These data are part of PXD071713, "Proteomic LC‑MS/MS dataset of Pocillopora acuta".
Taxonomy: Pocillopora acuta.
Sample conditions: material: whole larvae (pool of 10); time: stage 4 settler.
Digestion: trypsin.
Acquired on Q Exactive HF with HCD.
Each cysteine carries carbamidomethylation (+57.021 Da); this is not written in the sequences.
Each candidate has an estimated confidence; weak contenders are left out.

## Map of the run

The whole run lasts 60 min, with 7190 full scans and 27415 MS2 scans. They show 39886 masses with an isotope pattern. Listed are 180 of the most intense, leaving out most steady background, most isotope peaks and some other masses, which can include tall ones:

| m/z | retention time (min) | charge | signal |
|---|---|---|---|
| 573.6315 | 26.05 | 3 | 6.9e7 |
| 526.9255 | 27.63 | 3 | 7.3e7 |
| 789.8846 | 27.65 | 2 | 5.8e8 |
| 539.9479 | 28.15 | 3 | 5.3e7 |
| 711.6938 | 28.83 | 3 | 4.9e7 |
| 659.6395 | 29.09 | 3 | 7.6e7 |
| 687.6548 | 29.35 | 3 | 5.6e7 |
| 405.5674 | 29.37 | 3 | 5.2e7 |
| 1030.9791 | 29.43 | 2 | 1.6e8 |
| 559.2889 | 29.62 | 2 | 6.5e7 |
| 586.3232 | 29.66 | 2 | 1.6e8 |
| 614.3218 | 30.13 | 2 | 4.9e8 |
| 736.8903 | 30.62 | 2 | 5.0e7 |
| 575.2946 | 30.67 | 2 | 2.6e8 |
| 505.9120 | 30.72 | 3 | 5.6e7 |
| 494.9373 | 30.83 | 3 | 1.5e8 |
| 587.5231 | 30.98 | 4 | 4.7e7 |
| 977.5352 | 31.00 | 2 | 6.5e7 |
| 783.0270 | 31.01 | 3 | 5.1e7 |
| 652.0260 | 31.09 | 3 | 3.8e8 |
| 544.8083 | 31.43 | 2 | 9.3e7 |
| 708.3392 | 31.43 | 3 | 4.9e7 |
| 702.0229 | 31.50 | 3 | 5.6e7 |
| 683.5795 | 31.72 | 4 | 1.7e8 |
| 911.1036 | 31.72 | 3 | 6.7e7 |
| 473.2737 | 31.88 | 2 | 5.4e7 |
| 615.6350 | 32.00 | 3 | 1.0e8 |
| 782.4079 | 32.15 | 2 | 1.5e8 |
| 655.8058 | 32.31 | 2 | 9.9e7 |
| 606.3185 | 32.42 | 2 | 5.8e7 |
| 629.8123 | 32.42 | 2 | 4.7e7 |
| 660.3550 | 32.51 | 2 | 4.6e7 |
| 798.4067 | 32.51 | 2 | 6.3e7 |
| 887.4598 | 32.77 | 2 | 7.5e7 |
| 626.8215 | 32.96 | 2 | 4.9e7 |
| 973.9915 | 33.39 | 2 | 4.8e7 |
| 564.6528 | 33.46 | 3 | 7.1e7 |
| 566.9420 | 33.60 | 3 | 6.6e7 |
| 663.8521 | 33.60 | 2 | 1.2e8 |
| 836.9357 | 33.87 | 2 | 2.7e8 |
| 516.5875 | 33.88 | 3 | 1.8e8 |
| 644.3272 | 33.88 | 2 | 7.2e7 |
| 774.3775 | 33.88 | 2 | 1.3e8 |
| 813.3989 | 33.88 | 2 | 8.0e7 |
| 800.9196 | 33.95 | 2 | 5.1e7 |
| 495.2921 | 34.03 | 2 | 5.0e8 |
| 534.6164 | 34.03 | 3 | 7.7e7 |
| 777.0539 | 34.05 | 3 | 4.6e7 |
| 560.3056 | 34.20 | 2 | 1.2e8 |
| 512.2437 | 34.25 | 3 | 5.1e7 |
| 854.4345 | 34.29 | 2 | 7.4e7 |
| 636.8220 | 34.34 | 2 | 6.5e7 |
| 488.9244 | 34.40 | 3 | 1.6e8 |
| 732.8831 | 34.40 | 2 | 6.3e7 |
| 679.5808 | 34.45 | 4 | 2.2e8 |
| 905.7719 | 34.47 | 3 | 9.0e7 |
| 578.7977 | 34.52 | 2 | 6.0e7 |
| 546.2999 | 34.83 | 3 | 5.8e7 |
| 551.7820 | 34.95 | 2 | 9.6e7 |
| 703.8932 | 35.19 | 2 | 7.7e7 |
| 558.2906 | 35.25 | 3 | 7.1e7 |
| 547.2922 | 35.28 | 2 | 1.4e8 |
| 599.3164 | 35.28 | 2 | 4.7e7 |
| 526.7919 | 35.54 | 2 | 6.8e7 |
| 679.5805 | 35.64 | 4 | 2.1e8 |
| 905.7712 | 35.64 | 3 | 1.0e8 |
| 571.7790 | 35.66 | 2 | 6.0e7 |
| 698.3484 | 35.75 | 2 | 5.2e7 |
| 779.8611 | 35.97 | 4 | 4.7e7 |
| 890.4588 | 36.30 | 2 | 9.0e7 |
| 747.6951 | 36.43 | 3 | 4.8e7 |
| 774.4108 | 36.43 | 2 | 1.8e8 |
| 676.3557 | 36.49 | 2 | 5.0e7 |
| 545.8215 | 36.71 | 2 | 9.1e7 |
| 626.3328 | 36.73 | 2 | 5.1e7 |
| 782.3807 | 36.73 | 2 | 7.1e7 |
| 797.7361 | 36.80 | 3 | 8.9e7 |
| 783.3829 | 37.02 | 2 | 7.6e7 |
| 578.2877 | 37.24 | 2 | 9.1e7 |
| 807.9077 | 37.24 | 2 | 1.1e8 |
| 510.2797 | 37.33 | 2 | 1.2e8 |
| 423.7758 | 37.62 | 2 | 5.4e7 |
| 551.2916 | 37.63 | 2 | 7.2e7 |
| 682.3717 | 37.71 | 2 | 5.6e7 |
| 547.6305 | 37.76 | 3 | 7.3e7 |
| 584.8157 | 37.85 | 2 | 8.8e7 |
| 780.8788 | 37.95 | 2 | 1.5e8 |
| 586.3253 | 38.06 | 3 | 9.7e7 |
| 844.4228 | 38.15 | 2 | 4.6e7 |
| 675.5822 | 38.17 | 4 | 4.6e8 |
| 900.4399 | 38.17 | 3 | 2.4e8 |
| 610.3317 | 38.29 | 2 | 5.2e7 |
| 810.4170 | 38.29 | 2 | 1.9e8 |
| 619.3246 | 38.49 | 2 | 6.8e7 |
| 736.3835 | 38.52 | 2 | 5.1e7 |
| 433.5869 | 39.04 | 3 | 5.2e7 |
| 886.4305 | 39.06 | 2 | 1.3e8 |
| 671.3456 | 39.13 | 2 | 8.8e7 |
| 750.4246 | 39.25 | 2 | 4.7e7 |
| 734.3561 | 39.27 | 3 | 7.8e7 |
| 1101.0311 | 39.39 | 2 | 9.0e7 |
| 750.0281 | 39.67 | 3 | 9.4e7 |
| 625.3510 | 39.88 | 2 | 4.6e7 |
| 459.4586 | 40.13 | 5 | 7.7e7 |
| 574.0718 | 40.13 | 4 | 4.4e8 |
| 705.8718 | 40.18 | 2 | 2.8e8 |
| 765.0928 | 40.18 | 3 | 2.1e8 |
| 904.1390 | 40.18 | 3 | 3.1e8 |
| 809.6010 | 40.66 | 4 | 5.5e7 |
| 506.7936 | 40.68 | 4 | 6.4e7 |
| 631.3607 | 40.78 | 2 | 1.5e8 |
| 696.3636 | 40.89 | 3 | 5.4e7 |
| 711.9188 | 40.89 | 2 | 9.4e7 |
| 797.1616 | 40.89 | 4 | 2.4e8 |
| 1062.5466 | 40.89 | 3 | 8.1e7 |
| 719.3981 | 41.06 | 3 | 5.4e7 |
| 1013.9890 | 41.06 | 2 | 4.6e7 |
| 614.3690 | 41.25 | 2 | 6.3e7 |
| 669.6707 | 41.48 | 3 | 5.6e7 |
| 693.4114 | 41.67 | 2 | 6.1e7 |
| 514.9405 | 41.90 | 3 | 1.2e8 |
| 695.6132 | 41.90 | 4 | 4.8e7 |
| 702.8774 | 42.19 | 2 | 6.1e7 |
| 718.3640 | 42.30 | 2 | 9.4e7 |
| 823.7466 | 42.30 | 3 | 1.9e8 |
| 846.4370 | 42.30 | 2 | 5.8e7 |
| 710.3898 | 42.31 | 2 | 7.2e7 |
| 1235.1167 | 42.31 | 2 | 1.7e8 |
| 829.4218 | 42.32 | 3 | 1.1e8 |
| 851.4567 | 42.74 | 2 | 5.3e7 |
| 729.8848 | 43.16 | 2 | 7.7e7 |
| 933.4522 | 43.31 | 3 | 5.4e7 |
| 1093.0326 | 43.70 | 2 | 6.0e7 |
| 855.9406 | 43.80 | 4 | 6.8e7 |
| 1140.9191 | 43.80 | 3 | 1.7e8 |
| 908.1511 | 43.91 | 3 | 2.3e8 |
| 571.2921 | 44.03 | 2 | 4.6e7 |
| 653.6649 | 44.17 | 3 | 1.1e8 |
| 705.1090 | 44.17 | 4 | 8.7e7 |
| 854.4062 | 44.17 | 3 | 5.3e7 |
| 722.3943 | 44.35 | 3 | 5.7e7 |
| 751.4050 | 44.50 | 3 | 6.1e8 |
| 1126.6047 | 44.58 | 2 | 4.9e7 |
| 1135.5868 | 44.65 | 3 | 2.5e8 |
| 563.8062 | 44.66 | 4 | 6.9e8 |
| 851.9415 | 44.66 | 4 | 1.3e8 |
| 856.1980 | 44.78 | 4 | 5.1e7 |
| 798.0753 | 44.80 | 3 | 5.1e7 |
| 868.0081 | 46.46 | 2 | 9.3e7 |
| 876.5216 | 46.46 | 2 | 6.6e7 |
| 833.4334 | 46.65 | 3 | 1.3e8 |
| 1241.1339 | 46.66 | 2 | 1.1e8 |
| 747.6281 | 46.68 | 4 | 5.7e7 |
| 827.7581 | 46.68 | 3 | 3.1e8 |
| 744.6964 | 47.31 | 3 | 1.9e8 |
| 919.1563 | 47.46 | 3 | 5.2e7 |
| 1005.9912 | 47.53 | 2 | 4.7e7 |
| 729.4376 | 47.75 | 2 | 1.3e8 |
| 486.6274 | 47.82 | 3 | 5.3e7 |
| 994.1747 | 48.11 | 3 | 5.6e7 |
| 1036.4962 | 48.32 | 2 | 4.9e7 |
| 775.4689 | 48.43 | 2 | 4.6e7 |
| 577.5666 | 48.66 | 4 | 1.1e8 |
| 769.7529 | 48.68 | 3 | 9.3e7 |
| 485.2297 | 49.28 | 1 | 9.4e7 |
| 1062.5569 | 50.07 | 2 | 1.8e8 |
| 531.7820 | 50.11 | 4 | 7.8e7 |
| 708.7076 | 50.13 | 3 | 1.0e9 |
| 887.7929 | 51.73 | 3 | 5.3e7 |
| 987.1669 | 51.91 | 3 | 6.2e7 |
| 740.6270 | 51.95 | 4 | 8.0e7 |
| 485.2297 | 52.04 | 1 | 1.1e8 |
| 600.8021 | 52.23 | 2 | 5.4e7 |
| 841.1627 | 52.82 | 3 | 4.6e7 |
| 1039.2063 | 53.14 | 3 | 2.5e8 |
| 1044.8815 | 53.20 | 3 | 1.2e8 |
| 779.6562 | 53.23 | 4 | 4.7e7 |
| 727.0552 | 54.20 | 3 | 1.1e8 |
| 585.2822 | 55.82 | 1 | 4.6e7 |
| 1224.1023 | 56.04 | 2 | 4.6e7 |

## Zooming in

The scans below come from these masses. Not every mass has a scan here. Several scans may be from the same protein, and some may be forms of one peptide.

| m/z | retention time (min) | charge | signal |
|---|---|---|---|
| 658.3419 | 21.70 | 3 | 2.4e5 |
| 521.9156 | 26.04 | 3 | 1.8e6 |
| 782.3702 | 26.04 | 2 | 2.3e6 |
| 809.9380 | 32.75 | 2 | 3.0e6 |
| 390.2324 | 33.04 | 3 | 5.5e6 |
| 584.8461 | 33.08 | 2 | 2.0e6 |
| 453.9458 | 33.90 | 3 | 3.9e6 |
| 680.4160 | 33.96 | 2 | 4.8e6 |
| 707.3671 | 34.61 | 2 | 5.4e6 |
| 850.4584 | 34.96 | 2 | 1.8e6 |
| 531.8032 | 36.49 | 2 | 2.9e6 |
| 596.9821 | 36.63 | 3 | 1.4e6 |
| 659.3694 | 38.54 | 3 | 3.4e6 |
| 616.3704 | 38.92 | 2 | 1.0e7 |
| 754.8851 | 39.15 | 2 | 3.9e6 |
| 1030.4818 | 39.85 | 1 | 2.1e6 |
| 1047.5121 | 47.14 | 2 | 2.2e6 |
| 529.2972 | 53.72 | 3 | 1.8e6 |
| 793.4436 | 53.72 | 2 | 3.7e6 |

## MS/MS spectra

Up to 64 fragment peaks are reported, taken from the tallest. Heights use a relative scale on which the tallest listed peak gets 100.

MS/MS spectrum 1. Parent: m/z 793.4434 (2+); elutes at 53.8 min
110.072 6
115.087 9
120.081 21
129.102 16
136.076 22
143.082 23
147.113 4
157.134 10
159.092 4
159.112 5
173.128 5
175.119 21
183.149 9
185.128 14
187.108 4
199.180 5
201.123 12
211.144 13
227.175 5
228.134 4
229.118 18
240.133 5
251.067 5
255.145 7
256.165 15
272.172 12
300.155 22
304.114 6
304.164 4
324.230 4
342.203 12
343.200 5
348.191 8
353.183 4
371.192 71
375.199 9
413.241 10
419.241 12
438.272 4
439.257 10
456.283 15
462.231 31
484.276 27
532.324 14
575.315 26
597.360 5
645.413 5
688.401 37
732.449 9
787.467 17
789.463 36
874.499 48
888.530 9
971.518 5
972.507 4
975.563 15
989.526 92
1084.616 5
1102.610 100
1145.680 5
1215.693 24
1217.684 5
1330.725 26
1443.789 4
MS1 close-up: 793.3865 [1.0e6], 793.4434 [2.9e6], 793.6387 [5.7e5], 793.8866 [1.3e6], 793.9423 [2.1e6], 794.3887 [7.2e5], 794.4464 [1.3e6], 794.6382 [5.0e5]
Marked peaks:
a2 115.087
b2 143.082
internal-AL-28 157.134
internal-SV-28 159.112
internal-LS-28 173.128
y1 175.119
internal-AL 185.128
internal-SV 187.108
internal-IL-28 199.180
internal-LS 201.123
internal-IL 227.175
internal-LD 229.118
b3 256.165
internal-ALD 300.155
y2 304.164
internal-LDI 342.203
a4 343.200
b4-18 353.183
b4 371.192
y3 375.199
internal-ALDI 413.241
a5 456.283
y4 462.231
b5 484.276
y5 575.315
b6 597.360
y6 688.401
y7 787.467
y8 874.499
y9-18 971.518
y9-17 972.507
y9 989.526
y10 1102.610
y11 1215.693
y12 1330.725
Plausible peptides:
#1 AALDILDSVLLSAER | 0.99
Source protein: Uncharacterized protein (pdam_00020390, A0A3M6UQZ3, Pocillopora damicornis)

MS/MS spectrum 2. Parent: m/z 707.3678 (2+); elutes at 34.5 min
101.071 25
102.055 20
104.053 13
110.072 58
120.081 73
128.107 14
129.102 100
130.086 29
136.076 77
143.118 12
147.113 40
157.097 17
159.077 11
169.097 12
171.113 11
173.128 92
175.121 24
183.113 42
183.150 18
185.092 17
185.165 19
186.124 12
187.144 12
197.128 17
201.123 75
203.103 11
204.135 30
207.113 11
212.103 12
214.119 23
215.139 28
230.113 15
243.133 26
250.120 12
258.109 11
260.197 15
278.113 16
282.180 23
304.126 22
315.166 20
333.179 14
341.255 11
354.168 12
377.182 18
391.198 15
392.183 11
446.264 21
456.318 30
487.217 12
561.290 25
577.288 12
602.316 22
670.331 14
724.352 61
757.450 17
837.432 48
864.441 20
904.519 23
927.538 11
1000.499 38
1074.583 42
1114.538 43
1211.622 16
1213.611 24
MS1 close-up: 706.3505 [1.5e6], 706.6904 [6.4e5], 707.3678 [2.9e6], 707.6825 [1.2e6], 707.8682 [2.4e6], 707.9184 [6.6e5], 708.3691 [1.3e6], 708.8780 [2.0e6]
Marked peaks:
imm(F) 120.081
y1-18 129.102
y1-17 130.086
imm(Y) 136.076
y1 147.113
b2-18 185.092
b2 203.103
y2 260.197
y3-18 341.255
y4 456.318
y7 757.450
y8 904.519
y11 1211.622
Plausible peptides:
#1 TTSGYFSVDPVLK | 0.99
Source protein: Glycogen debranching enzyme (pdam_00020742, A0A3M6TZU7, Pocillopora damicornis)

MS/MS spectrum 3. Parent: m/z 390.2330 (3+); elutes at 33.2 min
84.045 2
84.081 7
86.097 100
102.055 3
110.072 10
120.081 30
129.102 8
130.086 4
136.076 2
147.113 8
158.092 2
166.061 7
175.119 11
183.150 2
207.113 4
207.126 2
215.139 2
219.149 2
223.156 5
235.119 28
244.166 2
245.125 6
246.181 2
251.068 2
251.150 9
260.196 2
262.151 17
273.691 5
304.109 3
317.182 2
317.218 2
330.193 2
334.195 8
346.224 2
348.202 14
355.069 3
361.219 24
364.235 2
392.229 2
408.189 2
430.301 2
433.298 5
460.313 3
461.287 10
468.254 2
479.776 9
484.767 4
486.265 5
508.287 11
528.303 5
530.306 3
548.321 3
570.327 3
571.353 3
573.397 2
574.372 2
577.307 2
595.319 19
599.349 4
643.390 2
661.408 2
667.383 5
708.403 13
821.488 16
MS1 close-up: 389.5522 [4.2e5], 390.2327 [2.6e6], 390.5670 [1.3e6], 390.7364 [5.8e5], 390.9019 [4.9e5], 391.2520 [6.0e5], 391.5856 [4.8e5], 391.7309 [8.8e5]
Marked peaks:
imm(L/I) 86.097
imm(H) 110.072
imm(F) 120.081
y1-17 158.092
y1 175.119
a2 183.150
internal-PH-28 207.126
internal-HL-28 223.156
internal-PH 235.119
y2-17 245.125
internal-HL 251.150
y2 262.151
b3-18 330.193
b3 348.202
y3 361.219
internal-HLI 364.235
b4 461.287
y8^2 479.776
y4 508.287
y9^2 528.303
internal-PHLIS 548.321
b5 574.372
y5-18 577.307
y5 595.319
b6-18 643.390
b6 661.408
y6 708.403
y7 821.488
Plausible peptides:
#1 IPHLISFVSR | 0.99
Source protein: Oxaloacetate tautomerase FAHD1, mitochondrial (pdam_00015020, A0A3M6TRQ0, Pocillopora damicornis)

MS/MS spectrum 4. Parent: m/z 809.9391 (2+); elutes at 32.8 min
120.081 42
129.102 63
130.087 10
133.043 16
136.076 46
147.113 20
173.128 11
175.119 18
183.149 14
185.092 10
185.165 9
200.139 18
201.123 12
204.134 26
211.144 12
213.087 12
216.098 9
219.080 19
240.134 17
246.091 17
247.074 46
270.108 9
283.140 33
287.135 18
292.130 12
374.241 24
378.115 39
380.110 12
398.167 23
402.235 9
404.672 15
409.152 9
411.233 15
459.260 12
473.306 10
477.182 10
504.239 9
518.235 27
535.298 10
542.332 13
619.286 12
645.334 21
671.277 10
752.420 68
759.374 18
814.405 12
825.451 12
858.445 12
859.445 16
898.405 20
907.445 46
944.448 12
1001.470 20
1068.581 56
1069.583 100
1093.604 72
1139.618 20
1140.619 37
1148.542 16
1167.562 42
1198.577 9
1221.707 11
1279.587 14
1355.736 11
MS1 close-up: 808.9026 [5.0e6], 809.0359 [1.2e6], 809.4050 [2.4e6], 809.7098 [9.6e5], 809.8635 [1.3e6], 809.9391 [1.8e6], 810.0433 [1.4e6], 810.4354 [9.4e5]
Marked peaks:
imm(F) 120.081
y1-18 129.102
y1-17 130.087
y1 147.113
a2 185.092
y2 204.134
b2 213.087
b3 270.108
internal-PGQ 283.140
y4 374.241
b4 398.167
internal-PGQK 411.233
y5 473.306
y14^2 752.420
b9-17 1001.470
y10 1093.604
y11 1221.707
Plausible peptides:
#1 DPGQKPFTFQVGLGK | 0.90
Source protein: peptidylprolyl isomerase (pdam_00008934, A0A3M6T7C9, Pocillopora damicornis)
Probable co-eluting peptide: DMMVAPIVNPGQTSR (2+), giving y1 175.119, b2 247.074, b3 378.115, b4 477.182, y6 645.334, y7 759.374, y8 858.445, y10 1068.581, y11 1139.618

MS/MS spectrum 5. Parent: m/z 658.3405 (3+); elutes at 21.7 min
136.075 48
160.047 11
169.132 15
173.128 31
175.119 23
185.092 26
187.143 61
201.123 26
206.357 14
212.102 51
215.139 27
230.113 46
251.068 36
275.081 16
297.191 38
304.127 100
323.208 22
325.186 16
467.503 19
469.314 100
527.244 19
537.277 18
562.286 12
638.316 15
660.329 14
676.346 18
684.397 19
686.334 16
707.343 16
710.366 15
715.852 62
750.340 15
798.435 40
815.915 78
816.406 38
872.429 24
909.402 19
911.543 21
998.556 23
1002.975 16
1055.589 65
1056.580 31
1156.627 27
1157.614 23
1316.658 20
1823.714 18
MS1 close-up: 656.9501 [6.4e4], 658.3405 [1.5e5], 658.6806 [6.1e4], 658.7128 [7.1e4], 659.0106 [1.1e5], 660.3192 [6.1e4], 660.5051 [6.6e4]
Marked peaks:
internal-TV-28 173.128
internal-TI-28 187.143
internal-TV 201.123
b3-18 212.102
internal-TI 215.139
b3 230.113
internal-NC 275.081
internal-PPK 323.208
b4-18 325.186
y4 469.314
y6 684.397
y13-17^2 707.343
y13^2 715.852
y7 798.435
y15^2 815.915
y8 911.543
y9 998.556
y10 1055.589
y11 1156.627
y12 1316.658
Plausible peptides:
#1 GATITVNCTGSLNTNPPKK | 0.99
Source protein: peptidylprolyl isomerase (pdam_00008934, A0A3M6T7C9, Pocillopora damicornis)

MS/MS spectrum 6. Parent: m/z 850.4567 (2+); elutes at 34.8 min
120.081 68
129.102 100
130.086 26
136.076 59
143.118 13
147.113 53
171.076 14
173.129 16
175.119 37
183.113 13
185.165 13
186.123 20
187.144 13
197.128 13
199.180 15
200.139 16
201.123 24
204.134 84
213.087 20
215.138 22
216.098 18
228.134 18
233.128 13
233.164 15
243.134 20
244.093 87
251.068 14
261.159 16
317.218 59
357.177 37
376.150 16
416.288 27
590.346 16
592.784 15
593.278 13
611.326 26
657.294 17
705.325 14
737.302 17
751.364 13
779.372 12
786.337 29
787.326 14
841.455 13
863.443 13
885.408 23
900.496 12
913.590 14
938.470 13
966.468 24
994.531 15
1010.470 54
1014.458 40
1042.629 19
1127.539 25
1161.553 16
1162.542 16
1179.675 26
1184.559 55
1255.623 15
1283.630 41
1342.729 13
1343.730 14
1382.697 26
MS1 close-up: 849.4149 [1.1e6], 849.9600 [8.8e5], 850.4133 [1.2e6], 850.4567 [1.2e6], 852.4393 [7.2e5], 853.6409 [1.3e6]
Marked peaks:
y1-18 129.102
y1-17 130.086
imm(Y) 136.076
y1 147.113
y2-18 186.123
y2 204.134
internal-EL-28 215.138
a2 216.098
internal-EL 243.134
b2 244.093
y3 317.218
b3 357.177
y4 416.288
y11^2 590.346
b10^2 592.784
b5 657.294
b6 786.337
b7 885.408
b8 1014.458
b9 1127.539
y11 1179.675
b10 1184.559
b11 1283.630
y12 1342.729
y12 iso1 1343.730
b12 1382.697
Plausible peptides:
#1 DQIYHEVELGVVIGK via the M+1 peak | 0.99
Source protein: Oxaloacetate tautomerase FAHD1, mitochondrial (pdam_00015020, A0A3M6TRQ0, Pocillopora damicornis)

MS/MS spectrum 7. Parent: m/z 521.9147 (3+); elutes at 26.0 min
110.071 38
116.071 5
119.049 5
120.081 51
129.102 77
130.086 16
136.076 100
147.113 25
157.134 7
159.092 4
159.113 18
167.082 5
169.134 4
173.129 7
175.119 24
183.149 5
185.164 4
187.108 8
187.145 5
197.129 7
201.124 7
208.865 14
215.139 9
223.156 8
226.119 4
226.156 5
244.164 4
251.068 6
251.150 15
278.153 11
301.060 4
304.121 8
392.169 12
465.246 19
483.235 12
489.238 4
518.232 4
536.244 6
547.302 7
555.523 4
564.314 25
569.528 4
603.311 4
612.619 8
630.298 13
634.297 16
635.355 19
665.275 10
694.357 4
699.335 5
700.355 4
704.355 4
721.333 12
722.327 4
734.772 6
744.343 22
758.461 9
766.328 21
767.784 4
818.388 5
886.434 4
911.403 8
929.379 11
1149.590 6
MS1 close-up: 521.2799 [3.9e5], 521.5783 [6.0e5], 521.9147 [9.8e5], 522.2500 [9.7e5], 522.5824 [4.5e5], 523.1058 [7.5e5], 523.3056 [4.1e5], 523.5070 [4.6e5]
Marked peaks:
imm(H) 110.071
y1-18 129.102
y1-17 130.086
imm(Y) 136.076
y1 147.113
a2 223.156
b2 251.150
y2 278.153
b4 465.246
y4-18 518.232
y4 536.244
b5 564.314
b6 635.355
y5 665.275
y6 766.328
Plausible peptides:
#1 HLVDVAYTEEEMK | 0.99
Source protein: Cytochrome c1, heme protein, mitochondrial (pdam_00018807, A0A3M6UD76, Pocillopora damicornis)

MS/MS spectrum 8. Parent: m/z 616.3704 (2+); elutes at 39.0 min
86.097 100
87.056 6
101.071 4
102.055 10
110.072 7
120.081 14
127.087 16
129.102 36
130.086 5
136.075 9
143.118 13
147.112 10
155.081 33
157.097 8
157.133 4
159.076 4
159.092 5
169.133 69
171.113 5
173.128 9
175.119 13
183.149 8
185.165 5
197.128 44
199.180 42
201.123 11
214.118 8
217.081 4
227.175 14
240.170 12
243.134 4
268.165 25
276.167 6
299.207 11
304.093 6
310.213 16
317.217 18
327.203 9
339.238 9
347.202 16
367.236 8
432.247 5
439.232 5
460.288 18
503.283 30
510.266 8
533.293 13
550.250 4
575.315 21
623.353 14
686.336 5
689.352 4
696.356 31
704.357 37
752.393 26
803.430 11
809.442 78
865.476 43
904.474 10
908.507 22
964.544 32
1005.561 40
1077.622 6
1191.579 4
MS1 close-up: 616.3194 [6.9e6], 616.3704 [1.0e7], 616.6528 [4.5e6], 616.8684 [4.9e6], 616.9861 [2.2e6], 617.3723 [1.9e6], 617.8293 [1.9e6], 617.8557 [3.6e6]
Marked peaks:
imm(L/I) 86.097
y1-18 129.102
y1-17 130.086
imm(Y) 136.075
y1 147.112
a2 199.180
b2 227.175
y3-18 299.207
internal-LPV 310.213
y3 317.217
y4 432.247
y9^2 503.283
y5 533.293
internal-PVLYTD 689.352
y6 696.356
y7 809.442
y8 908.507
y9 1005.561
Plausible peptides:
#1 LLPVLYTDGLK | 0.99
Source protein: Ras-related C3 botulinum toxin substrate 1 (pdam_00000553, A0A3M6TYE7, Pocillopora damicornis)
Probable co-eluting peptide: GVGIISEGTETVEDIATR (3+), giving b2 157.097, y1 175.119, b3 214.118, y2 276.167, b4 327.203, y3 347.202, y4 460.288, y5 575.315, y6 704.357, y7 803.430, y8 904.474, y11 1191.579

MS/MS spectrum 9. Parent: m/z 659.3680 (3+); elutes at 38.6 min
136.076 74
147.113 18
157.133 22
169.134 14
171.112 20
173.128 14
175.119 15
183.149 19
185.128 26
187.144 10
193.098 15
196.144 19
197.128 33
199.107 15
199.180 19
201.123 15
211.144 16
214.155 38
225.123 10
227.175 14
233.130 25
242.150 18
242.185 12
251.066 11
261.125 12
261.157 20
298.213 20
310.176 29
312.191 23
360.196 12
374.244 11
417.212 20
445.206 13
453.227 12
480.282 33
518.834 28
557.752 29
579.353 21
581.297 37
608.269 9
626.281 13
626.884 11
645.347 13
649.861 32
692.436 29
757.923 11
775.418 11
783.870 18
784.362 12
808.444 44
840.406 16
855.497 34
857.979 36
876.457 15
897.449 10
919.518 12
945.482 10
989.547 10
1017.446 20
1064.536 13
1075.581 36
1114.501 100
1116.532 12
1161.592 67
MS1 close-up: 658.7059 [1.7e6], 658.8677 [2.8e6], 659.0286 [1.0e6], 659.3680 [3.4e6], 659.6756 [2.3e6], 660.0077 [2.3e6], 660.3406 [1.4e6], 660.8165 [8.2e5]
Marked peaks:
imm(Y) 136.076
y1 147.113
a2 171.112
b2 199.107
y3 261.157
b3 312.191
internal-LIF 374.244
y11^2 581.297
y12^2 645.347
y14^2 775.418
y10 1064.536
y11 1161.592
Plausible peptides:
#1 TPLIFLKPPSSYLQQGGK via the M+2 peak | 0.75
#2 M(+15.99)LVTFDTDLRPLPVSVR via the M+1 peak | 0.05
Source protein: Oxaloacetate tautomerase FAHD1, mitochondrial (pdam_00015020, A0A3M6TRQ0, Pocillopora damicornis), if the peptide is right

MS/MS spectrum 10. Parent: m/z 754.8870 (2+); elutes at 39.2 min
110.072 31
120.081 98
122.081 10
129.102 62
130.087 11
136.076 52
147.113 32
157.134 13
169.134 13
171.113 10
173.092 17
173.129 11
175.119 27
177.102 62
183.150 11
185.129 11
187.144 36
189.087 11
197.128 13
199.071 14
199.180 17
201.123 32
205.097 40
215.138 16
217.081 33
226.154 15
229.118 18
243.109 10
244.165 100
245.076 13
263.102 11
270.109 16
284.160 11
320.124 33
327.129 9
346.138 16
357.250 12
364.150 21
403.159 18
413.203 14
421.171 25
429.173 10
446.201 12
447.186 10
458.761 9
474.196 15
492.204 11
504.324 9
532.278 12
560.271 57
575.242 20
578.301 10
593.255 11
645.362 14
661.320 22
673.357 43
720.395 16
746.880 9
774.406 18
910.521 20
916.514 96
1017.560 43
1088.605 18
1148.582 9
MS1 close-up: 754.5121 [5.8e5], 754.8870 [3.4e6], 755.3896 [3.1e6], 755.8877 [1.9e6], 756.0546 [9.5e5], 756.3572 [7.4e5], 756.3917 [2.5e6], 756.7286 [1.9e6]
Marked peaks:
imm(F) 120.081
y1-18 129.102
y1-17 130.087
y1 147.113
internal-PV-28 169.134
internal-TA 173.092
a2 177.102
internal-DT-28 189.087
internal-PV 197.128
internal-DT-18 199.071
b2 205.097
internal-DT 217.081
y2-18 226.154
y2 244.165
internal-FD 263.102
internal-PVS 284.160
b3 320.124
internal-FDT-18 346.138
y3 357.250
internal-FDT 364.150
b4-18 403.159
internal-PVSE 413.203
b4 421.171
y8^2 458.761
b5-18 474.196
b5 492.204
internal-PVSEF 560.271
b6-18 575.242
b6 593.255
internal-PVSEFI 673.357
y6 720.395
y8 916.514
y9 1017.560
y10 1088.605
Plausible peptides:
#1 GFDTATPVSEFIPK | 0.99
Source protein: Oxaloacetate tautomerase FAHD1, mitochondrial (pdam_00015020, A0A3M6TRQ0, Pocillopora damicornis)

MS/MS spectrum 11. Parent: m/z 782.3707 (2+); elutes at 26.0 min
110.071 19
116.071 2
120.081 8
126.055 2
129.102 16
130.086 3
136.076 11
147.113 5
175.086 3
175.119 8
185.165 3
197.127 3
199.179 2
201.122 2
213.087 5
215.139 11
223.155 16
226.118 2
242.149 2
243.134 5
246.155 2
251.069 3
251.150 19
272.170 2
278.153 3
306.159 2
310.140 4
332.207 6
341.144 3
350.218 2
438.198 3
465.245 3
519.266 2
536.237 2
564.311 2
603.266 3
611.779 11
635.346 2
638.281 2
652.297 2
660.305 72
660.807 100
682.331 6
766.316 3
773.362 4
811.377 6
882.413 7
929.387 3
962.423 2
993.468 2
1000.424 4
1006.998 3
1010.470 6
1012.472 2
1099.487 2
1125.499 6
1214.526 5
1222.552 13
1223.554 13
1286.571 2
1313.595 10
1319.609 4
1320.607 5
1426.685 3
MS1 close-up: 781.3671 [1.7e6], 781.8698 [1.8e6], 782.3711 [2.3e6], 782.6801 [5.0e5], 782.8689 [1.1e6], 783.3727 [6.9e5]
Same neutral mass as scan 7, at another charge and at about the same time. Recurring here: that scan's b2, b4, b5, b6, y1, y2, y4 and y6.
Marked peaks:
imm(H) 110.071
y1-18 129.102
y1-17 130.086
imm(Y) 136.076
y1 147.113
a2 223.155
b2 251.150
y2 278.153
b3-18 332.207
b3 350.218
b4 465.245
y4 536.237
b5 564.311
b6 635.346
y6 766.316
prec-18^2 773.362
y7 929.387
y8 1000.424
y9 1099.487
y10 1214.526
b11 1286.571
y11 1313.595
y12 1426.685
Plausible peptides:
#1 HLVDVAYTEEEMK | 0.99
Source protein: Cytochrome c1, heme protein, mitochondrial (pdam_00018807, A0A3M6UD76, Pocillopora damicornis)
Probable co-eluting peptide: ELPPDQAEYCIAR (2+), giving y1 175.119, b2 243.134, y2 246.155, y4 519.266, y5 682.331, y6 811.377, y7 882.413, y8 1010.470, y9 1125.499, y10 1222.552, y11 1319.609

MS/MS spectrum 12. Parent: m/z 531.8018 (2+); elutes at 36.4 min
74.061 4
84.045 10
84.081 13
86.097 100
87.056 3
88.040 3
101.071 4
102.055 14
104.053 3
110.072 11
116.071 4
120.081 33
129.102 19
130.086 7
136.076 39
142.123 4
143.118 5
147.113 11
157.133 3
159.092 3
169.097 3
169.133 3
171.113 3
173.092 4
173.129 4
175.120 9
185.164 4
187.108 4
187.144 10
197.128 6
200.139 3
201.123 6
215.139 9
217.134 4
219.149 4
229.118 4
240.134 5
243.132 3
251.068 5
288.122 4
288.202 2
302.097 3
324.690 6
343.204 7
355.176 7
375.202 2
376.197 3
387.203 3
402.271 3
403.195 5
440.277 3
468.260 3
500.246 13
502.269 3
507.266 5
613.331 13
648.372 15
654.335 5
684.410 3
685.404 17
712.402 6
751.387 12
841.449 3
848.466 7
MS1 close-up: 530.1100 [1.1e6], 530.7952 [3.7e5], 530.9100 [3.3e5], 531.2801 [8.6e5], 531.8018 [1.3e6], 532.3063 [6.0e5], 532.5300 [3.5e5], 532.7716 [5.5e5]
Marked peaks:
imm(T) 74.061
imm(K-17) 84.081
imm(L/I) 86.097
y1-18 129.102
y1-17 130.086
imm(Y) 136.076
y1 147.113
imm(W) 159.092
a2 187.144
b2-18 197.128
y2-18 200.139
y2-17 201.123
b2 215.139
y6^2 343.204
internal-PWA 355.176
y4 402.271
internal-PWAL 468.260
y6 685.404
y7 848.466
Plausible peptides:
#1 LTYPWALAK | 0.99
Source protein: Oxaloacetate tautomerase FAHD1, mitochondrial (pdam_00015020, A0A3M6TRQ0, Pocillopora damicornis)

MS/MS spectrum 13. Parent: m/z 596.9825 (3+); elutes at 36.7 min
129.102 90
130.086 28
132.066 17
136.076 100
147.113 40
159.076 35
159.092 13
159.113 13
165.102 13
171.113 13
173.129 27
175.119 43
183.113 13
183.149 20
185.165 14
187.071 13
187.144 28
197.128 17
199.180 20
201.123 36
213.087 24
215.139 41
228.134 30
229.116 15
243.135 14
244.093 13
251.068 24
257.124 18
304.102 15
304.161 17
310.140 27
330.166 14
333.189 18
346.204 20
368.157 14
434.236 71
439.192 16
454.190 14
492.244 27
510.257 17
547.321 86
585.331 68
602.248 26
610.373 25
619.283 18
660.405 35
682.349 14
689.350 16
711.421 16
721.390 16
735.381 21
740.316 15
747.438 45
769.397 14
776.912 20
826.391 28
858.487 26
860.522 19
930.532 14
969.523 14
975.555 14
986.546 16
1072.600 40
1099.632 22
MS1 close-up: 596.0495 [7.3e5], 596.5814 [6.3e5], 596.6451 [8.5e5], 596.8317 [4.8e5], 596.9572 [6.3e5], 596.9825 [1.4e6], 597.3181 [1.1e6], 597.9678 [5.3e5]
Marked peaks:
imm(Y) 136.076
y1 175.119
b3 257.124
internal-PPD 310.140
y3 333.189
b5-17 368.157
y4 434.236
b6-17 439.192
internal-PPDLS 510.257
y5 547.321
y11^2 585.331
b7 619.283
y6 660.405
y7 747.438
y8 860.522
y9 975.555
y10 1072.600
Plausible peptides:
#1 AANAGAYPPDLSLITSAR via the M+1 peak | 0.99
Source protein: Cytochrome c1, heme protein, mitochondrial (pdam_00018807, A0A3M6UD76, Pocillopora damicornis)

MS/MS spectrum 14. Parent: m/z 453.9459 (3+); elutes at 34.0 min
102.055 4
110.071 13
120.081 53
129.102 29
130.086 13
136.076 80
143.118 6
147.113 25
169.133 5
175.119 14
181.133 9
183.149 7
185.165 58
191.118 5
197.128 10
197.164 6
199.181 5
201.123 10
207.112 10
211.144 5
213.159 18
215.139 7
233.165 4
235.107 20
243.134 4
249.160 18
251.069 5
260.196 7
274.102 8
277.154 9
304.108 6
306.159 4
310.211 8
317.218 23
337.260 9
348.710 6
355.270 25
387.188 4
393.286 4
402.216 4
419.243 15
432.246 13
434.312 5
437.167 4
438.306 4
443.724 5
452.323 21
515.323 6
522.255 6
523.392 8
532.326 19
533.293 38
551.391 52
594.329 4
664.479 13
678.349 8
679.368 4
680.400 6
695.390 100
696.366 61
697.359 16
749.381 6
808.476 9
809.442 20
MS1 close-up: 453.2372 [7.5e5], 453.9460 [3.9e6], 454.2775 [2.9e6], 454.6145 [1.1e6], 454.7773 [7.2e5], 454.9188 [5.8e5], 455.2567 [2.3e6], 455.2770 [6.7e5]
Against scan 8, this peptide measures about 128.09 Da heavier. Recurring here: scan 8's y1, y3, y4, y5 and y7. Shifted by that mass: scan 8's b2 to 355.270 (b3 here).
Marked peaks:
y1-18 129.102
y1-17 130.086
imm(Y) 136.076
y1 147.113
b3-18^2 169.133
internal-LP-28 183.149
internal-VL-28 185.165
internal-PV 197.128
internal-LP 211.144
internal-VL 213.159
internal-LY-28 249.160
y2 260.196
internal-TDG 274.102
internal-LY 277.154
internal-LPV 310.211
y3 317.218
b3-18 337.260
b3 355.270
internal-TDGL 387.188
y4 432.246
b4-18 434.312
internal-YTDG 437.167
b4 452.323
y5 533.293
b5 551.391
b6 664.479
y6-18 678.349
y7 809.442
Plausible peptides:
#1 KLLPVLYTDGLK | 0.99
Source protein: Ras-related C3 botulinum toxin substrate 1 (pdam_00000553, A0A3M6TYE7, Pocillopora damicornis)

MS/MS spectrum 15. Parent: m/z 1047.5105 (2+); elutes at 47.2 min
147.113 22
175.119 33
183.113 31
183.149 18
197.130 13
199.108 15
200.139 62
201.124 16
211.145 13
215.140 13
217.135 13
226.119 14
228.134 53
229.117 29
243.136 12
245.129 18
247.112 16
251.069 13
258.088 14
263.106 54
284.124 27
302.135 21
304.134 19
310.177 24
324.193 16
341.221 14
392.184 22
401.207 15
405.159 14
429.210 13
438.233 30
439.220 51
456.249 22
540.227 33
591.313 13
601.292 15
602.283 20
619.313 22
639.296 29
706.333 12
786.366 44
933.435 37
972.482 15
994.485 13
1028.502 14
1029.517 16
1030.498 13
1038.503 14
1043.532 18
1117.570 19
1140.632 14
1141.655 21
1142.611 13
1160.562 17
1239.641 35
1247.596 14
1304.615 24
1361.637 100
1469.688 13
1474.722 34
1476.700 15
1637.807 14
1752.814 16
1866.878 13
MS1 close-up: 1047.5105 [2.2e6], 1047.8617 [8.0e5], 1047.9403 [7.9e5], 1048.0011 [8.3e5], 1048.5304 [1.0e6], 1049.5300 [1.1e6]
Marked peaks: nothing assigned
Plausible peptides: unknown

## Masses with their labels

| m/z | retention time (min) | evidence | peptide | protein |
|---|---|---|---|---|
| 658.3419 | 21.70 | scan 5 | GATITVNCTGSLNTNPPKK | peptidylprolyl isomerase (A0A3M6T7C9) |
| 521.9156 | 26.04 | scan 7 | HLVDVAYTEEEMK | Cytochrome c1, heme protein, mitochondrial (A0A3M6UD76) |
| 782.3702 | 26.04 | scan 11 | HLVDVAYTEEEMK | Cytochrome c1, heme protein, mitochondrial (A0A3M6UD76) |
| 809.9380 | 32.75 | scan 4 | DPGQKPFTFQVGLGK | peptidylprolyl isomerase (A0A3M6T7C9) |
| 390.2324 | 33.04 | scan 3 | IPHLISFVSR | Oxaloacetate tautomerase FAHD1, mitochondrial (A0A3M6TRQ0) |
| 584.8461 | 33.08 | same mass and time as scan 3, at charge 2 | IPHLISFVSR | Oxaloacetate tautomerase FAHD1, mitochondrial (A0A3M6TRQ0) |
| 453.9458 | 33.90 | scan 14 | KLLPVLYTDGLK | Ras-related C3 botulinum toxin substrate 1 (A0A3M6TYE7) |
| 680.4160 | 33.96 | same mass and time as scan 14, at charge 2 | KLLPVLYTDGLK | Ras-related C3 botulinum toxin substrate 1 (A0A3M6TYE7) |
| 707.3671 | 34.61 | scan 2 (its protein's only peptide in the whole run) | TTSGYFSVDPVLK | Glycogen debranching enzyme (A0A3M6TZU7) (rests on one peptide) |
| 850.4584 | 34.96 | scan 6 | DQIYHEVELGVVIGK via the M+1 peak | Oxaloacetate tautomerase FAHD1, mitochondrial (A0A3M6TRQ0) |
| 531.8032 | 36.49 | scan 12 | LTYPWALAK | Oxaloacetate tautomerase FAHD1, mitochondrial (A0A3M6TRQ0) |
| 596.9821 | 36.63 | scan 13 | AANAGAYPPDLSLITSAR via the M+1 peak | Cytochrome c1, heme protein, mitochondrial (A0A3M6UD76) |
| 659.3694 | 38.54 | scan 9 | TPLIFLKPPSSYLQQGGK via the M+2 peak (uncertain) | Oxaloacetate tautomerase FAHD1, mitochondrial (A0A3M6TRQ0), if the peptide is right |
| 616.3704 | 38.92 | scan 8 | LLPVLYTDGLK | Ras-related C3 botulinum toxin substrate 1 (A0A3M6TYE7) |
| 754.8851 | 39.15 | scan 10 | GFDTATPVSEFIPK | Oxaloacetate tautomerase FAHD1, mitochondrial (A0A3M6TRQ0) |
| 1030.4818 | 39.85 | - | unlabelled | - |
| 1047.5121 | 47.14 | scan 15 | unlabelled | - |
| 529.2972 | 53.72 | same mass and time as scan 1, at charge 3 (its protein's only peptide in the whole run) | AALDILDSVLLSAER | Uncharacterized protein (A0A3M6UQZ3) (rests on one peptide) |
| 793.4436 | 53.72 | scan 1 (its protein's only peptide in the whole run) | AALDILDSVLLSAER | Uncharacterized protein (A0A3M6UQZ3) (rests on one peptide) |

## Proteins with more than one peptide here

- Scans 3, 6, 10 and 12: 4 peptides of Oxaloacetate tautomerase FAHD1, mitochondrial (pdam_00015020, A0A3M6TRQ0, Pocillopora damicornis). These scans cover residues 64-78, 116-138 and 170-179 of its 428 residues. Scan 9 may belong here too.
- Scans 4 and 5: 2 peptides of peptidylprolyl isomerase (pdam_00008934, A0A3M6T7C9, Pocillopora damicornis). These scans cover residues 162-180 and 189-203 of its 425 residues.
- Scans 7, 11 and 13: 2 peptides of Cytochrome c1, heme protein, mitochondrial (pdam_00018807, A0A3M6UD76, Pocillopora damicornis). These scans cover residues 114-126 and 167-184 of its 319 residues.
- Scans 8 and 14: 2 peptides of Ras-related C3 botulinum toxin substrate 1 (pdam_00000553, A0A3M6TYE7, Pocillopora damicornis). These scans cover residues 133-144 of its 193 residues.